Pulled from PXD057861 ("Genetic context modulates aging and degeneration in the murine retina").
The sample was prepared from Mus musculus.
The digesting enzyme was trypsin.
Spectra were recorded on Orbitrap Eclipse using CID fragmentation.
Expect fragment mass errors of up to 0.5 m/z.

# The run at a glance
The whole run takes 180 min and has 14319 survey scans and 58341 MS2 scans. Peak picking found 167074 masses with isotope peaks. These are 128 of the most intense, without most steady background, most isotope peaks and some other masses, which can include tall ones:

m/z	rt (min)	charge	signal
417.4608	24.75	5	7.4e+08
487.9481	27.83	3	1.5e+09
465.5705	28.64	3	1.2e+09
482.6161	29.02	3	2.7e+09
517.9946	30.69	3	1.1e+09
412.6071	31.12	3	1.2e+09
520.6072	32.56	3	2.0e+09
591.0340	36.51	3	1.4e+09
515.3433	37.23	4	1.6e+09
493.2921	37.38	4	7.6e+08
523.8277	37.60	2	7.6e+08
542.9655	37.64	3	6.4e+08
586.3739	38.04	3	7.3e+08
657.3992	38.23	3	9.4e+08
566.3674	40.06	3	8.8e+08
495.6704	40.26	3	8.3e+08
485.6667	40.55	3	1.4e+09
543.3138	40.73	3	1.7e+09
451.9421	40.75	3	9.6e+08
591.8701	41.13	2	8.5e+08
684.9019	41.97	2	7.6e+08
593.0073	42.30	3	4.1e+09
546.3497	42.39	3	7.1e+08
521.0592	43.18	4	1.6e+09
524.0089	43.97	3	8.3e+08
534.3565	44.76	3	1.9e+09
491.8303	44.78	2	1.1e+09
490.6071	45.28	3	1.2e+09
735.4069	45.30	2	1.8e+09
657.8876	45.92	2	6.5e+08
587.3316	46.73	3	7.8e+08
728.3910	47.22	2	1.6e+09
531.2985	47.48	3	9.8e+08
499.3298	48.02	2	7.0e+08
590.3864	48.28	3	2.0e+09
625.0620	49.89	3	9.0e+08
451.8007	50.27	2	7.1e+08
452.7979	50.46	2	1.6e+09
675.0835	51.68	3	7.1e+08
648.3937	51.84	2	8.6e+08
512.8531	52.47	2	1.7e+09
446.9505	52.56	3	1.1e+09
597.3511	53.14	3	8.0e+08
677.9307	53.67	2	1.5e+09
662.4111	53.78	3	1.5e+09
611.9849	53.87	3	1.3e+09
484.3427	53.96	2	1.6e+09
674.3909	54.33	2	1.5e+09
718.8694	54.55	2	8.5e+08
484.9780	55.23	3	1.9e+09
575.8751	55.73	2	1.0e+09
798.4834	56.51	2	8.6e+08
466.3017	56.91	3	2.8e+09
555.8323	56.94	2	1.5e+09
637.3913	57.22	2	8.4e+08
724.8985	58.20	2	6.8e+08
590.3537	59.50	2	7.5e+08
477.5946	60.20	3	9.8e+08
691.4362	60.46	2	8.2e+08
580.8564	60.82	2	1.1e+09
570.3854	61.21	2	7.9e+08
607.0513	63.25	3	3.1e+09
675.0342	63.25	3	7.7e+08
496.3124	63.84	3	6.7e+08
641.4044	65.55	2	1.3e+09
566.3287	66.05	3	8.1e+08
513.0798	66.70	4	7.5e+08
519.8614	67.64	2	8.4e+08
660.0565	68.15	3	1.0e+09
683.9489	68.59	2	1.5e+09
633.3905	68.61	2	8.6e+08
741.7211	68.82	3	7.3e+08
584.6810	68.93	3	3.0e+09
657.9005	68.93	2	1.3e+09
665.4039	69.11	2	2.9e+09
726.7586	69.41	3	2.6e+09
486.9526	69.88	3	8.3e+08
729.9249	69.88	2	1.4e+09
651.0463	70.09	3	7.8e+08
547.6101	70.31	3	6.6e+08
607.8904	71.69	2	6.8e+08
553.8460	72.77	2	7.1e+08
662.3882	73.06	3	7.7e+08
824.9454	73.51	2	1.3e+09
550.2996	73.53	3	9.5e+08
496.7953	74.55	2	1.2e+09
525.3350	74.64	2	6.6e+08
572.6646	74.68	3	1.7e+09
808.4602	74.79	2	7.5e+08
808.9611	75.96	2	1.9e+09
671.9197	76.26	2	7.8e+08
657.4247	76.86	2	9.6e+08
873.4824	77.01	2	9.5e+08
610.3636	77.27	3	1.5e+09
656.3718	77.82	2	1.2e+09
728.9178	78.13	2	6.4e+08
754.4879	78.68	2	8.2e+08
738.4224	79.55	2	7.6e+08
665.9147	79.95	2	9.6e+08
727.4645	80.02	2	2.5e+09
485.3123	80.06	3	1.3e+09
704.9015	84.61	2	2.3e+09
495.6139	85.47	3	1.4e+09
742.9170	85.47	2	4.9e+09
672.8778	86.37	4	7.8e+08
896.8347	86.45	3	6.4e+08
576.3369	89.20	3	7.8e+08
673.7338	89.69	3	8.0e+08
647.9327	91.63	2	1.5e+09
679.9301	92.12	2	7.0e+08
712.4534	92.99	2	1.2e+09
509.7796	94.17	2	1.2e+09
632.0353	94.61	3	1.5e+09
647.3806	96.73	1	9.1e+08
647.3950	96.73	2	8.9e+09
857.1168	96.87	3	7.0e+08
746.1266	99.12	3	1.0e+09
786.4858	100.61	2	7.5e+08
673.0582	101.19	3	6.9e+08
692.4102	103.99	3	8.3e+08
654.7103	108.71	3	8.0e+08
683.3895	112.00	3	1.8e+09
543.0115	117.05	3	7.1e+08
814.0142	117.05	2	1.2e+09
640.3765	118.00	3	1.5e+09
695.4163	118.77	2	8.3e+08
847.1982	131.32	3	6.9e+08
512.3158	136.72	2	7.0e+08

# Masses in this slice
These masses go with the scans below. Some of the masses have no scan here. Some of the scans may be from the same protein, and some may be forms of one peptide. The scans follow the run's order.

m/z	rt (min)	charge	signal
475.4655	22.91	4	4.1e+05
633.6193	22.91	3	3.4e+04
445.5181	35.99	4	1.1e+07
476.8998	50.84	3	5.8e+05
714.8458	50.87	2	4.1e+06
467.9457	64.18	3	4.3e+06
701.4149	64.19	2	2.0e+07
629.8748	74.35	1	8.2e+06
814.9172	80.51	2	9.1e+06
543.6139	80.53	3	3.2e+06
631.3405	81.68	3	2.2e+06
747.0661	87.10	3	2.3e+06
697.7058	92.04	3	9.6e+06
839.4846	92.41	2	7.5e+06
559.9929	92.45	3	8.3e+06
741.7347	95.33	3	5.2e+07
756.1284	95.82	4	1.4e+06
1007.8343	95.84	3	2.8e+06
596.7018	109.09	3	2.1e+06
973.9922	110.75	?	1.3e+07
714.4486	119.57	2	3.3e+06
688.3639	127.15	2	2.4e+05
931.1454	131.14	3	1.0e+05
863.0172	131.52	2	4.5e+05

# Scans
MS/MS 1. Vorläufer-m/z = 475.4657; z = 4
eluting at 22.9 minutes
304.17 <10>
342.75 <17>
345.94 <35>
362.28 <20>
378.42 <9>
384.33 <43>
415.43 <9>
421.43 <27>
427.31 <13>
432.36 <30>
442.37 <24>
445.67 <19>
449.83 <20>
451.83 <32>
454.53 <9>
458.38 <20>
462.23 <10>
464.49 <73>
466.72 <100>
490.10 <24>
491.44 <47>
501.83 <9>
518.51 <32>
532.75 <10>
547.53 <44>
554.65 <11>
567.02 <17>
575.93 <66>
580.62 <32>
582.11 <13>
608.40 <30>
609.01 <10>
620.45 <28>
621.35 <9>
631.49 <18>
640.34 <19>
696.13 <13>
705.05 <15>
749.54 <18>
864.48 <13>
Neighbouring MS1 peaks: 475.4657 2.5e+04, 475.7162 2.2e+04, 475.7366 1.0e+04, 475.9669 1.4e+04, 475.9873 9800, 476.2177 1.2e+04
Peptide matches:
* (tmtpro)-GEEEDHVDHDQER [very strong]
Peak identities: 304.17 [y2+]; 342.75 [y5++]; 345.94 [y8+++]; 362.28 [b1+]; 384.33 [y9+++]; 432.36 [y3+]; 449.83 [y7++]; 451.83 [b9+++]; 491.44 [b2+]; 518.51 [y8++]; 547.53 [y4+]; 567.02 [y9-H2O++]; 575.93 [y9++]; 608.40 [b8++]; 620.45 [b3+]; 621.35 [b3+ isotope]; 640.34 [y10++]; 705.05 [y11++]; 749.54 [b4+]; 864.48 [b5+]

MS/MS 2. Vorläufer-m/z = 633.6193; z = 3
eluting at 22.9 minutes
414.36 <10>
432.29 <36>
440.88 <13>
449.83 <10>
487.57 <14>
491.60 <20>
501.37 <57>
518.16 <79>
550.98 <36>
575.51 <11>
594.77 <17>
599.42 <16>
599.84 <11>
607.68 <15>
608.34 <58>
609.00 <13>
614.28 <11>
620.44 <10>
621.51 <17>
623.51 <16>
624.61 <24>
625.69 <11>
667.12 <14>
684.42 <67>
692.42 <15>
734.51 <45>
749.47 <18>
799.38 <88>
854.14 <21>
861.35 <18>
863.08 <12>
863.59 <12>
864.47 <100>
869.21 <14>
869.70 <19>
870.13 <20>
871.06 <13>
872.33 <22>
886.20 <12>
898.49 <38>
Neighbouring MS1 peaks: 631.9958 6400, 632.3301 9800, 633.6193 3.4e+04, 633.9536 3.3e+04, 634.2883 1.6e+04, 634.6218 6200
The same neutral mass as scan 1, at another charge and at about the same time. Shared peaks include scan 1's b3+, b4+, b5+, b8++, y3+, y7++ and y8++.
Peptide matches:
* (tmtpro)-GEEEDHVDHDQER [very strong]
Peak identities: 432.29 [y3+]; 449.83 [y7++]; 501.37 [b6++]; 518.16 [y8++]; 550.98 [b7++]; 599.42 [b8-H2O++]; 608.34 [b8++]; 620.44 [b3+]; 684.42 [y5+]; 734.51 [b10++]; 749.47 [b4+]; 799.38 [y6+]; 854.14 [b12-H2O++]; 863.08 [b12++]; 864.47 [b5+]; 898.49 [y7+]

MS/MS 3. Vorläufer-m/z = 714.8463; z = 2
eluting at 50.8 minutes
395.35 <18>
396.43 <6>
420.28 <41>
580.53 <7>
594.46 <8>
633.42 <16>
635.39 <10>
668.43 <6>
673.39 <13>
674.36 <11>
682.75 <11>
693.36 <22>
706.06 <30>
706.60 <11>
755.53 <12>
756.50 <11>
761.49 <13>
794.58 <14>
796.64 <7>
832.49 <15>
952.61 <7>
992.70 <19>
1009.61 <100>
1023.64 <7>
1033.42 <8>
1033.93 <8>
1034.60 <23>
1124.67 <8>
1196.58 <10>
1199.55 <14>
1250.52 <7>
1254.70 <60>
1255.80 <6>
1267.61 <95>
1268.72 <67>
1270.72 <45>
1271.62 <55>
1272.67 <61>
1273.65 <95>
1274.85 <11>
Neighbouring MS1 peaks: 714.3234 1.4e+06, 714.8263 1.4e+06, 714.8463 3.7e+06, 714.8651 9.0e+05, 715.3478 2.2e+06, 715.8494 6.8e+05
Peptide matches:
* (tmtpro)-DGGVQAC(cam)FDR [very strong]
Peak identities: 420.28 [b1+]; 633.42 [b4+]; 668.43 [y5+]; 706.06 [p-H2O++]; 761.49 [b5+]; 832.49 [b6+]; 952.61 [y8+]; 1009.61 [y9+]; 1254.70 [b9+]; 1255.80 [b9+ isotope]

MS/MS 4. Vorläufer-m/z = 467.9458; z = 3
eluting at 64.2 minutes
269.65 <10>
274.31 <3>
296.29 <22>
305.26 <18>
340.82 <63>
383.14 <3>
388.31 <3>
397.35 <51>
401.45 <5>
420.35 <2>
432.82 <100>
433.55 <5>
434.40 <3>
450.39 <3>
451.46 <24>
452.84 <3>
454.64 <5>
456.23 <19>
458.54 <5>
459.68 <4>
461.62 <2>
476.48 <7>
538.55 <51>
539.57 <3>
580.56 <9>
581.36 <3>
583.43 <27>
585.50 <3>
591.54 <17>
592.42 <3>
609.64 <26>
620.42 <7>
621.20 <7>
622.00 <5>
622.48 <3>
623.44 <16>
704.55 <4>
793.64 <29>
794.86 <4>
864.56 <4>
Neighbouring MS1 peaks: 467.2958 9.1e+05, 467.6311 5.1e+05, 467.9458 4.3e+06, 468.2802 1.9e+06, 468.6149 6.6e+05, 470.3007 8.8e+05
Peptide matches:
* (tmtpro)-DYPLASK(tmtpro) [very strong]
Peak identities: 305.26 [y3++]; 340.82 [b3++]; 397.35 [b4++]; 420.35 [b1+]; 432.82 [b5++]; 451.46 [y1+]; 476.48 [b6++]; 538.55 [y2+]; 539.57 [y2+ isotope]; 583.43 [b2+]; 591.54 [y3-H2O+]; 592.42 [y3-H2O+ isotope]; 609.64 [y3+]; 793.64 [b4+]; 864.56 [b5+]

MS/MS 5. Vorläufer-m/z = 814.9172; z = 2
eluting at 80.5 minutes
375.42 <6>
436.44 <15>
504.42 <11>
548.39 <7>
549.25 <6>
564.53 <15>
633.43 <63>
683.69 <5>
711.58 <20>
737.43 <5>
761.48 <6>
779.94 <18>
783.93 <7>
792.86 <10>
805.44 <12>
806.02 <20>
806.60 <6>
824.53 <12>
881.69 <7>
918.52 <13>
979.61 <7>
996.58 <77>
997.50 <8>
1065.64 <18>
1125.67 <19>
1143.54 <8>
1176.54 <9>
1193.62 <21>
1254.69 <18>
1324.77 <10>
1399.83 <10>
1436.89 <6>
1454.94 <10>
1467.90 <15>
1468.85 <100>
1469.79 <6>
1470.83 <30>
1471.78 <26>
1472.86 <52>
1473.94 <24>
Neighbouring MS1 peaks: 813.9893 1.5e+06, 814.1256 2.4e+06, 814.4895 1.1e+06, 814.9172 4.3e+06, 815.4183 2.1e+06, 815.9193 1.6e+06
Peptide matches:
* (tmtpro)-MQFLGDEETVR [very strong]
Peak identities: 375.42 [y3+]; 436.44 [b1+]; 504.42 [y4+]; 564.53 [b2+]; 633.43 [y5+]; 683.69 [a3+]; 711.58 [b3+]; 805.44 [y7+]; 806.02 [p-H2O++]; 824.53 [b4+]; 881.69 [b5+]; 918.52 [y8+]; 979.61 [b6-NH3+]; 996.58 [b6+]; 997.50 [b6+ isotope]; 1065.64 [y9+]; 1125.67 [b7+]; 1193.62 [y10+]; 1254.69 [b8+]; 1436.89 [b10-H2O+]; 1454.94 [b10+]

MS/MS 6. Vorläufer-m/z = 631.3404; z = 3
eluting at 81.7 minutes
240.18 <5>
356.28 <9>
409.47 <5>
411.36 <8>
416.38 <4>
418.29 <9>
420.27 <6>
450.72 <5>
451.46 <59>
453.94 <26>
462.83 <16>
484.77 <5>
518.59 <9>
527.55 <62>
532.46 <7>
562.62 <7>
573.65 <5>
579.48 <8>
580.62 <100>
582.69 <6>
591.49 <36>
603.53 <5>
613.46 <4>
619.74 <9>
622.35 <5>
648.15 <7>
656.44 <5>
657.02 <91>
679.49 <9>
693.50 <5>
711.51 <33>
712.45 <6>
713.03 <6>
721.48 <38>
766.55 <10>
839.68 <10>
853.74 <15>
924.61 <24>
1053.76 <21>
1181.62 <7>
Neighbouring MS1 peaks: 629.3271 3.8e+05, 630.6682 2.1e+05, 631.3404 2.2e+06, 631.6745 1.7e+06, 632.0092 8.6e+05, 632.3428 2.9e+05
Peptide matches:
* (tmtpro)-LNFSSAEQMEK(tmtpro) [very strong]
Peak identities: 356.28 [y3++]; 418.29 [b1+ or b5-H2O++]; 420.27 [y4++]; 451.46 [y1+]; 453.94 [b6-H2O++]; 462.83 [b6++]; 484.77 [y5++]; 518.59 [b7-H2O++]; 527.55 [b7++]; 532.46 [b2+]; 580.62 [y2+]; 591.49 [b8++]; 648.15 [b9-H2O++]; 657.02 [b9++]; 679.49 [b3+]; 693.50 [y3-H2O+]; 711.51 [y3+]; 721.48 [b10++]; 766.55 [b4+]; 839.68 [y4+]; 853.74 [b5+]; 924.61 [b6+]; 1053.76 [b7+]; 1181.62 [b8+]

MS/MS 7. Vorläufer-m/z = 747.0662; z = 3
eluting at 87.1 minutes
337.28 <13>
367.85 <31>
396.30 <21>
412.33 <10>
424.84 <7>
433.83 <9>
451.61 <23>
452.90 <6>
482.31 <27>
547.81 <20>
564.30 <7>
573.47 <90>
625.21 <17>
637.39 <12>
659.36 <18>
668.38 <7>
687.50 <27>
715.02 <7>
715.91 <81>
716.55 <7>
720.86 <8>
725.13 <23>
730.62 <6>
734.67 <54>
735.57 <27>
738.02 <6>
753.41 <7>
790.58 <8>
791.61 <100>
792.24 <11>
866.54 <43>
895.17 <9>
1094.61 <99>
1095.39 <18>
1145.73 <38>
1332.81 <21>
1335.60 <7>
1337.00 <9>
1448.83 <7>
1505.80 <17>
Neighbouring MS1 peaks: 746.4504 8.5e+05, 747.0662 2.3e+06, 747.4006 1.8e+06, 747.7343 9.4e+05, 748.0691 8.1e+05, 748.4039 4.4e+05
Peptide matches:
* (tmtpro)-M(ox)AQTNPMPGSLGPWK(tmtpro) [very strong]
Peak identities: 367.85 [y3++]; 396.30 [y4++]; 433.83 [b5++]; 452.90 [y5++]; 482.31 [b6++]; 547.81 [b7++]; 573.47 [y8++]; 625.21 [b9++]; 637.39 [y2+]; 659.36 [b10-H2O++]; 668.38 [b10++]; 687.50 [y10++]; 715.91 [b11-H2O++]; 725.13 [b11++]; 734.67 [y3+]; 735.57 [y3+ isotope]; 753.41 [b12++]; 791.61 [y4+]; 866.54 [b5+]; 895.17 [b14++]; 1094.61 [b7+]; 1145.73 [y8+]; 1335.60 [b10+]; 1448.83 [b11+]; 1505.80 [b12+]

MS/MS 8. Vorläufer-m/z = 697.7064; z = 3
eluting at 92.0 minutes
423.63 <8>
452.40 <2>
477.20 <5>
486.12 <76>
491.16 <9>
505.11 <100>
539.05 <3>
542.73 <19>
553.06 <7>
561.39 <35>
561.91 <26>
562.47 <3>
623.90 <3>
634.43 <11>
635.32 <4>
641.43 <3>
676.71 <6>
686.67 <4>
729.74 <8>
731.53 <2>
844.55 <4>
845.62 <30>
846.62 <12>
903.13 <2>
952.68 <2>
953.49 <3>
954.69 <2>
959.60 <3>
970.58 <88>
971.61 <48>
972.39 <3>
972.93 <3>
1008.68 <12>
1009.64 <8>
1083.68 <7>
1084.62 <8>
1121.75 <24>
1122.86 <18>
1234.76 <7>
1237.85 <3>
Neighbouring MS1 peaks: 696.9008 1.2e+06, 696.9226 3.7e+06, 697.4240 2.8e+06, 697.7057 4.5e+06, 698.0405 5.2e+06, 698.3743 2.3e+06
Peptide matches:
* (tmtpro)-ITDPNYLPNEQDVLR [strong]
Peak identities: 486.12 [y8++]; 505.11 [b6++]; 542.73 [y9++]; 561.39 [b7++]; 623.90 [y10++]; 634.43 [b3+]; 635.32 [b3+ isotope]; 729.74 [y12++]; 731.53 [b4+]; 845.62 [b5+]; 846.62 [b5+ isotope]; 952.68 [y8-H2O+]; 970.58 [y8+]; 971.61 [y8+ isotope]; 1008.68 [b6+]; 1009.64 [b6+ isotope]; 1083.68 [y9+]; 1121.75 [b7+]; 1122.86 [b7+ isotope]

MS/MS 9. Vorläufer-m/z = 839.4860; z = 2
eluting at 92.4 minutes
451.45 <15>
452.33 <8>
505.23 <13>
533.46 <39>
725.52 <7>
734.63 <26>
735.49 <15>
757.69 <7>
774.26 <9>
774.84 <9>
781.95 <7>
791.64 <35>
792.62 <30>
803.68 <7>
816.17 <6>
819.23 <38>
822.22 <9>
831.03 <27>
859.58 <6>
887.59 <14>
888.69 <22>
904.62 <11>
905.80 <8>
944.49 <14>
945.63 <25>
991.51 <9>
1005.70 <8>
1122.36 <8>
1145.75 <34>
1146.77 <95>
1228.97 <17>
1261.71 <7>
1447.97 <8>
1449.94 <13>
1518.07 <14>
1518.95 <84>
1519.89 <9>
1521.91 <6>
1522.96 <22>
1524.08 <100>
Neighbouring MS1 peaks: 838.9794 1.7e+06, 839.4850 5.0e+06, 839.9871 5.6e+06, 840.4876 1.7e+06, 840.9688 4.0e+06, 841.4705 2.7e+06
Against scan 7, the neutral mass is about 561.22 Da lighter. Shared peaks include that scan's y3+, y4+ and y8+. Moved by the same mass: scan 7's b7+ to 533.46 (b2+ here), b11+ to 887.59 (b6+ here), b12+ to 944.49 (b7+ here).
Peptide matches:
* (tmtpro)-PMPGSLGPWK(tmtpro) [very strong]
Peak identities: 451.45 [y1+]; 505.23 [a2+]; 533.46 [b2+]; 734.63 [y3+]; 735.49 [y3+ isotope]; 791.64 [y4+]; 859.58 [a6+]; 887.59 [b6+]; 904.62 [y5+]; 944.49 [b7+]; 991.51 [y6+]; 1145.75 [y8+]

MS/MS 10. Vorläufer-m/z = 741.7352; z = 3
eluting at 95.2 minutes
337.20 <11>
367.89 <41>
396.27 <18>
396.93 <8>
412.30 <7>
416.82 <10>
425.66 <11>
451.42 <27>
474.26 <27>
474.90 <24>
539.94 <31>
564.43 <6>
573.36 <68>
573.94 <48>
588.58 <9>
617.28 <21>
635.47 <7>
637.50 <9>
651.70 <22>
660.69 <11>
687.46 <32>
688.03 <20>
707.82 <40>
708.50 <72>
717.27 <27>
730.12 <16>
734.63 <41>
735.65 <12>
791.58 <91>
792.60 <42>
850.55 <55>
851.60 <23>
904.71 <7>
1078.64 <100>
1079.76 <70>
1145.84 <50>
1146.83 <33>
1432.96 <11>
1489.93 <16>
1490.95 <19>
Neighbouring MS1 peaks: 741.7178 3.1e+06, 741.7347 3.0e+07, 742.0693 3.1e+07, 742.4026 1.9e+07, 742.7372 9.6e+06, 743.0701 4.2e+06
Against scan 7, the neutral mass is about 15.99 Da lighter. The peaks in common include scan 7's y2+, y3+, y3++, y4+, y4++, y8+, y8++ and y10++. Shifted by that mass, divided by the ion's charge: scan 7's b5+ to 850.55, b6++ to 474.26, b7+ to 1078.64, b7++ to 539.94, b9++ to 617.28.
Peptide matches:
* (tmtpro)-MAQTNPMPGSLGPWK(tmtpro) [very strong]
Peak identities: 367.89 [y3++]; 396.27 [y4++]; 451.42 [y1+]; 474.26 [b6++]; 539.94 [b7++]; 564.43 [y8-H2O++]; 573.36 [y8++]; 588.58 [b8++]; 617.28 [b9++]; 635.47 [b3+]; 637.50 [y2+]; 651.70 [b10-H2O++]; 660.69 [b10++]; 687.46 [y10++]; 717.27 [b11++]; 734.63 [y3+]; 735.65 [y3+ isotope]; 791.58 [y4+]; 792.60 [y4+ isotope]; 850.55 [b5+]; 851.60 [b5+ isotope]; 904.71 [y5+]; 1078.64 [b7+]; 1079.76 [b7+ isotope]; 1145.84 [y8+]; 1146.83 [y8+ isotope]; 1432.96 [b11+]; 1489.93 [b12+]

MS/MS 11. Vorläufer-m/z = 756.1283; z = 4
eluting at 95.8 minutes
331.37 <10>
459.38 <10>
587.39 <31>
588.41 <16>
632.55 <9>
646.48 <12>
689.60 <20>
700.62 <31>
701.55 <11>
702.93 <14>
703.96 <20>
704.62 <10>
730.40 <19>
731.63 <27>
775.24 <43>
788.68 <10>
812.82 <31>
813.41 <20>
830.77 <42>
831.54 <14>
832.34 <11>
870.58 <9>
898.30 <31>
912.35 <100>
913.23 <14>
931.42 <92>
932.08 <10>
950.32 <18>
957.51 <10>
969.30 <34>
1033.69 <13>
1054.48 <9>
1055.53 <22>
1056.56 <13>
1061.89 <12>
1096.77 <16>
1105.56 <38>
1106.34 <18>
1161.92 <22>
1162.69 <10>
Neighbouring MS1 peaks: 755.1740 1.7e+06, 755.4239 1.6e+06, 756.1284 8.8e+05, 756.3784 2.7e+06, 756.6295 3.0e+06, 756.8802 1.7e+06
Peptide matches:
* (tmtpro)-VVNDDC(cam)THEADVYIESGIIQQVGR [strong]
Peak identities: 331.37 [y3+]; 459.38 [y4+]; 587.39 [y5+]; 700.62 [y6+]; 701.55 [y6+ isotope]; 731.63 [y13++]; 813.41 [y7+]; 830.77 [b12++]; 870.58 [y8+]; 912.35 [b13++]; 957.51 [y9+ or y17++]; 1161.92 [b18++]

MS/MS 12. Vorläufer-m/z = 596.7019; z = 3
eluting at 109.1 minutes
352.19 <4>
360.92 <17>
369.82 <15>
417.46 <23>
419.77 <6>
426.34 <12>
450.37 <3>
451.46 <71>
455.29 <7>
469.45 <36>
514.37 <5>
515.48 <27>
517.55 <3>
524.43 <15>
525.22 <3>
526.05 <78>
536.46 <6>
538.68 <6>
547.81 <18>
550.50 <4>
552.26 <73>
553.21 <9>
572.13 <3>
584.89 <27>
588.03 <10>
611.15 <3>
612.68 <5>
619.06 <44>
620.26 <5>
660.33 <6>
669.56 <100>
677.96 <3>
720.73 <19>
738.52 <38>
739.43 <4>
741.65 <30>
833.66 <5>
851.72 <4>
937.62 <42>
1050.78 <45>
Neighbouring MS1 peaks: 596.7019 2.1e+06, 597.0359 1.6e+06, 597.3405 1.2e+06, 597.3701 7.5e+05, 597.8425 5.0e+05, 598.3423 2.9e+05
Peptide matches:
* (tmtpro)-PLPEPVLWTK(tmtpro) [very strong]
Peak identities: 369.82 [y3++]; 426.34 [y4++]; 451.46 [y1+]; 469.45 [b6++]; 515.48 [b2+]; 524.43 [y6++]; 526.05 [b7++]; 619.06 [b8++]; 669.56 [b9++]; 738.52 [y3+]; 739.43 [y3+ isotope]; 741.65 [b4+]; 833.66 [y4-H2O+]; 851.72 [y4+]; 937.62 [b6+]; 1050.78 [b7+]

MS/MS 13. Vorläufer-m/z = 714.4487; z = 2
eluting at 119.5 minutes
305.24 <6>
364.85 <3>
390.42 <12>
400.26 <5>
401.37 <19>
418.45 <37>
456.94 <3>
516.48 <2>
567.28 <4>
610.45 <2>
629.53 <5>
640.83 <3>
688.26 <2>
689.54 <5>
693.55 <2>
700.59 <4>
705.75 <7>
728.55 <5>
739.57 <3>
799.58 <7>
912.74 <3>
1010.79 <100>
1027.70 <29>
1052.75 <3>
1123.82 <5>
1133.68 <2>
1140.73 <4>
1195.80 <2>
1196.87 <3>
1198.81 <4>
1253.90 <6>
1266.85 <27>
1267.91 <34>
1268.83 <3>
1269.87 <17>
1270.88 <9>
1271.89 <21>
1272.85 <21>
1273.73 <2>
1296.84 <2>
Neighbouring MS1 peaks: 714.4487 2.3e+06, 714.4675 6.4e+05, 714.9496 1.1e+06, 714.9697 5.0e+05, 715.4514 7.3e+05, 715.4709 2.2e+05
Peptide matches:
* (tmtpro)-LPNVALDLLR [very strong]
Peak identities: 390.42 [a1+]; 401.37 [y3+]; 418.45 [b1+]; 516.48 [y4+]; 705.75 [p-H2O++]; 728.55 [b4+]; 912.74 [b6+]; 1010.79 [y9+]; 1027.70 [b7+]; 1123.82 [b8-NH3+]; 1140.73 [b8+]; 1253.90 [b9+]

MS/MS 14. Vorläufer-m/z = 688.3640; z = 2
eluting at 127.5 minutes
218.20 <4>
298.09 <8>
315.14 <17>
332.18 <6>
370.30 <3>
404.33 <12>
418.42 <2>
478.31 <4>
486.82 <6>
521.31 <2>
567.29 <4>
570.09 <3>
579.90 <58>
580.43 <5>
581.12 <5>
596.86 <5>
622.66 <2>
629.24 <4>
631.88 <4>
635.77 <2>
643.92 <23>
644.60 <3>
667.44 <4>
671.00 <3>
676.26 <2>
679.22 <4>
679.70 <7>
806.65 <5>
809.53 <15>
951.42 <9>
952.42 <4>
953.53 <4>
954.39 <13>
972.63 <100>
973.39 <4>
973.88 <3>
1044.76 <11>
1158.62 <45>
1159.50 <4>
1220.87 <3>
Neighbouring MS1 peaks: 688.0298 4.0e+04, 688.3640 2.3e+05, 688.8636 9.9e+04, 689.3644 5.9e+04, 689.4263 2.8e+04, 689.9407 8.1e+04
Peptide matches:
* (tmtpro)-LYDLYWQA [very strong]
Peak identities: 218.20 [y2+]; 404.33 [y3+]; 418.42 [b1+]; 567.29 [y4+]; 809.53 [b4+]; 972.63 [b5+]; 1158.62 [b6+]; 1159.50 [b6+ isotope]

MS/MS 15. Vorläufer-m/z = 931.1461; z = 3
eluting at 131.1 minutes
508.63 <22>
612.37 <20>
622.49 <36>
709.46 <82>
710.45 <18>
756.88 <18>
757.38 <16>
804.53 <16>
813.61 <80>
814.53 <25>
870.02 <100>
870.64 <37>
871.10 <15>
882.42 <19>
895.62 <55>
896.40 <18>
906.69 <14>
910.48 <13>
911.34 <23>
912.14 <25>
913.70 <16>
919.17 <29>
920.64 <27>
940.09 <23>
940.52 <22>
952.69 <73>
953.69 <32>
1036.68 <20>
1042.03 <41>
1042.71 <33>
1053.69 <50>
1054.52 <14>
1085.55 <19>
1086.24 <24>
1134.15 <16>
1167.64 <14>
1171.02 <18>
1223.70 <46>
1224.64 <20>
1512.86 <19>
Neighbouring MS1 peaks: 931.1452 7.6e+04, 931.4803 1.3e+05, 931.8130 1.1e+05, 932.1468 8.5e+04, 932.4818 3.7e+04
Peptide matches:
* (tmtpro)-AFDINSDGVC(cam)ELITGWSNGK(tmtpro) [strong]
Peak identities: 622.49 [y3+]; 709.46 [y4+]; 710.45 [y4+ isotope]; 756.88 [b11++]; 804.53 [b12-H2O++]; 813.61 [b12++]; 870.02 [b13++]; 895.62 [y5+]; 920.64 [y14++ or b14++]; 940.09 [b15-H2O++]; 952.69 [y6+ or b6+]; 1036.68 [y7-NH3+]; 1042.03 [b16++]; 1053.69 [y7+]; 1054.52 [y7+ isotope]; 1085.55 [b17++]; 1171.02 [b19++]; 1223.70 [b9+]; 1224.64 [b9+ isotope]; 1512.86 [b11+]

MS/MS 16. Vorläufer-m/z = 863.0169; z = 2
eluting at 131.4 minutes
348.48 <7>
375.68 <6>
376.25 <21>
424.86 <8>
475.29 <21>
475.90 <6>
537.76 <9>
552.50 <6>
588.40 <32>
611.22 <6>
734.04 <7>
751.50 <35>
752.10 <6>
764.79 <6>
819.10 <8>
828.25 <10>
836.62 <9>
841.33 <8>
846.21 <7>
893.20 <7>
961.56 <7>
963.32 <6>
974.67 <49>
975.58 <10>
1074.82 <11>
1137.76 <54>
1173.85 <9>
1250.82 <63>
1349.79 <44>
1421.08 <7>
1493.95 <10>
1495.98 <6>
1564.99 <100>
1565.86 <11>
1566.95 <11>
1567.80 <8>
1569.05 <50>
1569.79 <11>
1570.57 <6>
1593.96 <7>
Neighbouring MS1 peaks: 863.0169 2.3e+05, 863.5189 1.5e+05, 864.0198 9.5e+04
Peptide matches:
* (tmtpro)-AVIYPILVEFTR [very strong]
Peak identities: 348.48 [a1+]; 376.25 [b1+]; 475.29 [b2+]; 552.50 [y4+]; 588.40 [b3+]; 751.50 [b4+]; 961.56 [b6+]; 974.67 [y8+]; 975.58 [y8+ isotope]; 1074.82 [b7+]; 1137.76 [y9+]; 1173.85 [b8+]; 1250.82 [y10+]; 1349.79 [y11+]

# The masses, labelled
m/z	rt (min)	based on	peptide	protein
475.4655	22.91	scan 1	(tmtpro)-GEEEDHVDHDQER	Ap3d1
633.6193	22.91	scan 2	(tmtpro)-GEEEDHVDHDQER	Ap3d1
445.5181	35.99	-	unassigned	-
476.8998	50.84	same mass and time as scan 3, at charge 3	(tmtpro)-DGGVQAC(cam)FDR	Gnat2
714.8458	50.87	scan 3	(tmtpro)-DGGVQAC(cam)FDR	Gnat2
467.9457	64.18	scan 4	(tmtpro)-DYPLASK(tmtpro)	Impdh1 (or a close relative)
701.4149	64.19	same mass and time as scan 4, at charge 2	(tmtpro)-DYPLASK(tmtpro)	Impdh1 (or a close relative)
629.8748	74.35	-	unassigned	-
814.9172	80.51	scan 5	(tmtpro)-MQFLGDEETVR	Pgam1
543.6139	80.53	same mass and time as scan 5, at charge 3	(tmtpro)-MQFLGDEETVR	Pgam1
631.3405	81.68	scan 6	(tmtpro)-LNFSSAEQMEK(tmtpro)	Pde6d
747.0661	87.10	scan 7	(tmtpro)-M(ox)AQTNPMPGSLGPWK(tmtpro)	Cryba1
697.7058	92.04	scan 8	(tmtpro)-ITDPNYLPNEQDVLR	Gnat2
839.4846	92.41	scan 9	(tmtpro)-PMPGSLGPWK(tmtpro)	Cryba1
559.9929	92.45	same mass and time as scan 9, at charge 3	(tmtpro)-PMPGSLGPWK(tmtpro)	Cryba1
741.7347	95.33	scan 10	(tmtpro)-MAQTNPMPGSLGPWK(tmtpro)	Cryba1
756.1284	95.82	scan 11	(tmtpro)-VVNDDC(cam)THEADVYIESGIIQQVGR	Dpysl5
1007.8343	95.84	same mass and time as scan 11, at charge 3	(tmtpro)-VVNDDC(cam)THEADVYIESGIIQQVGR	Dpysl5
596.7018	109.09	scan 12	(tmtpro)-PLPEPVLWTK(tmtpro)	Cadm2
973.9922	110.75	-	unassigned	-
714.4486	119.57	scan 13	(tmtpro)-LPNVALDLLR	Mybbp1a
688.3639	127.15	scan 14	(tmtpro)-LYDLYWQA	Mybbp1a
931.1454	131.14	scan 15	(tmtpro)-AFDINSDGVC(cam)ELITGWSNGK(tmtpro)	Bbs2
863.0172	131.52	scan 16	(tmtpro)-AVIYPILVEFTR	Hyou1

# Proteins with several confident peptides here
- Scans 3 and 8: 2 peptides of Guanine nucleotide-binding protein G(t) subunit alpha-2 (Gnat2, P50149). These scans cover residues 133-142 and 162-176 of its 354 residues.
- Scans 7, 9 and 10: 2 peptides of Beta-A3/A1 crystallin protein (Cryba1, Q9QXC6). These scans cover residues 18-32 of its 215 residues.
- Scans 13 and 14: 2 peptides of Myb-binding protein 1A (Mybbp1a, Q7TPV4). These scans cover residues 262-271 and 1132-1139 of its 1344 residues.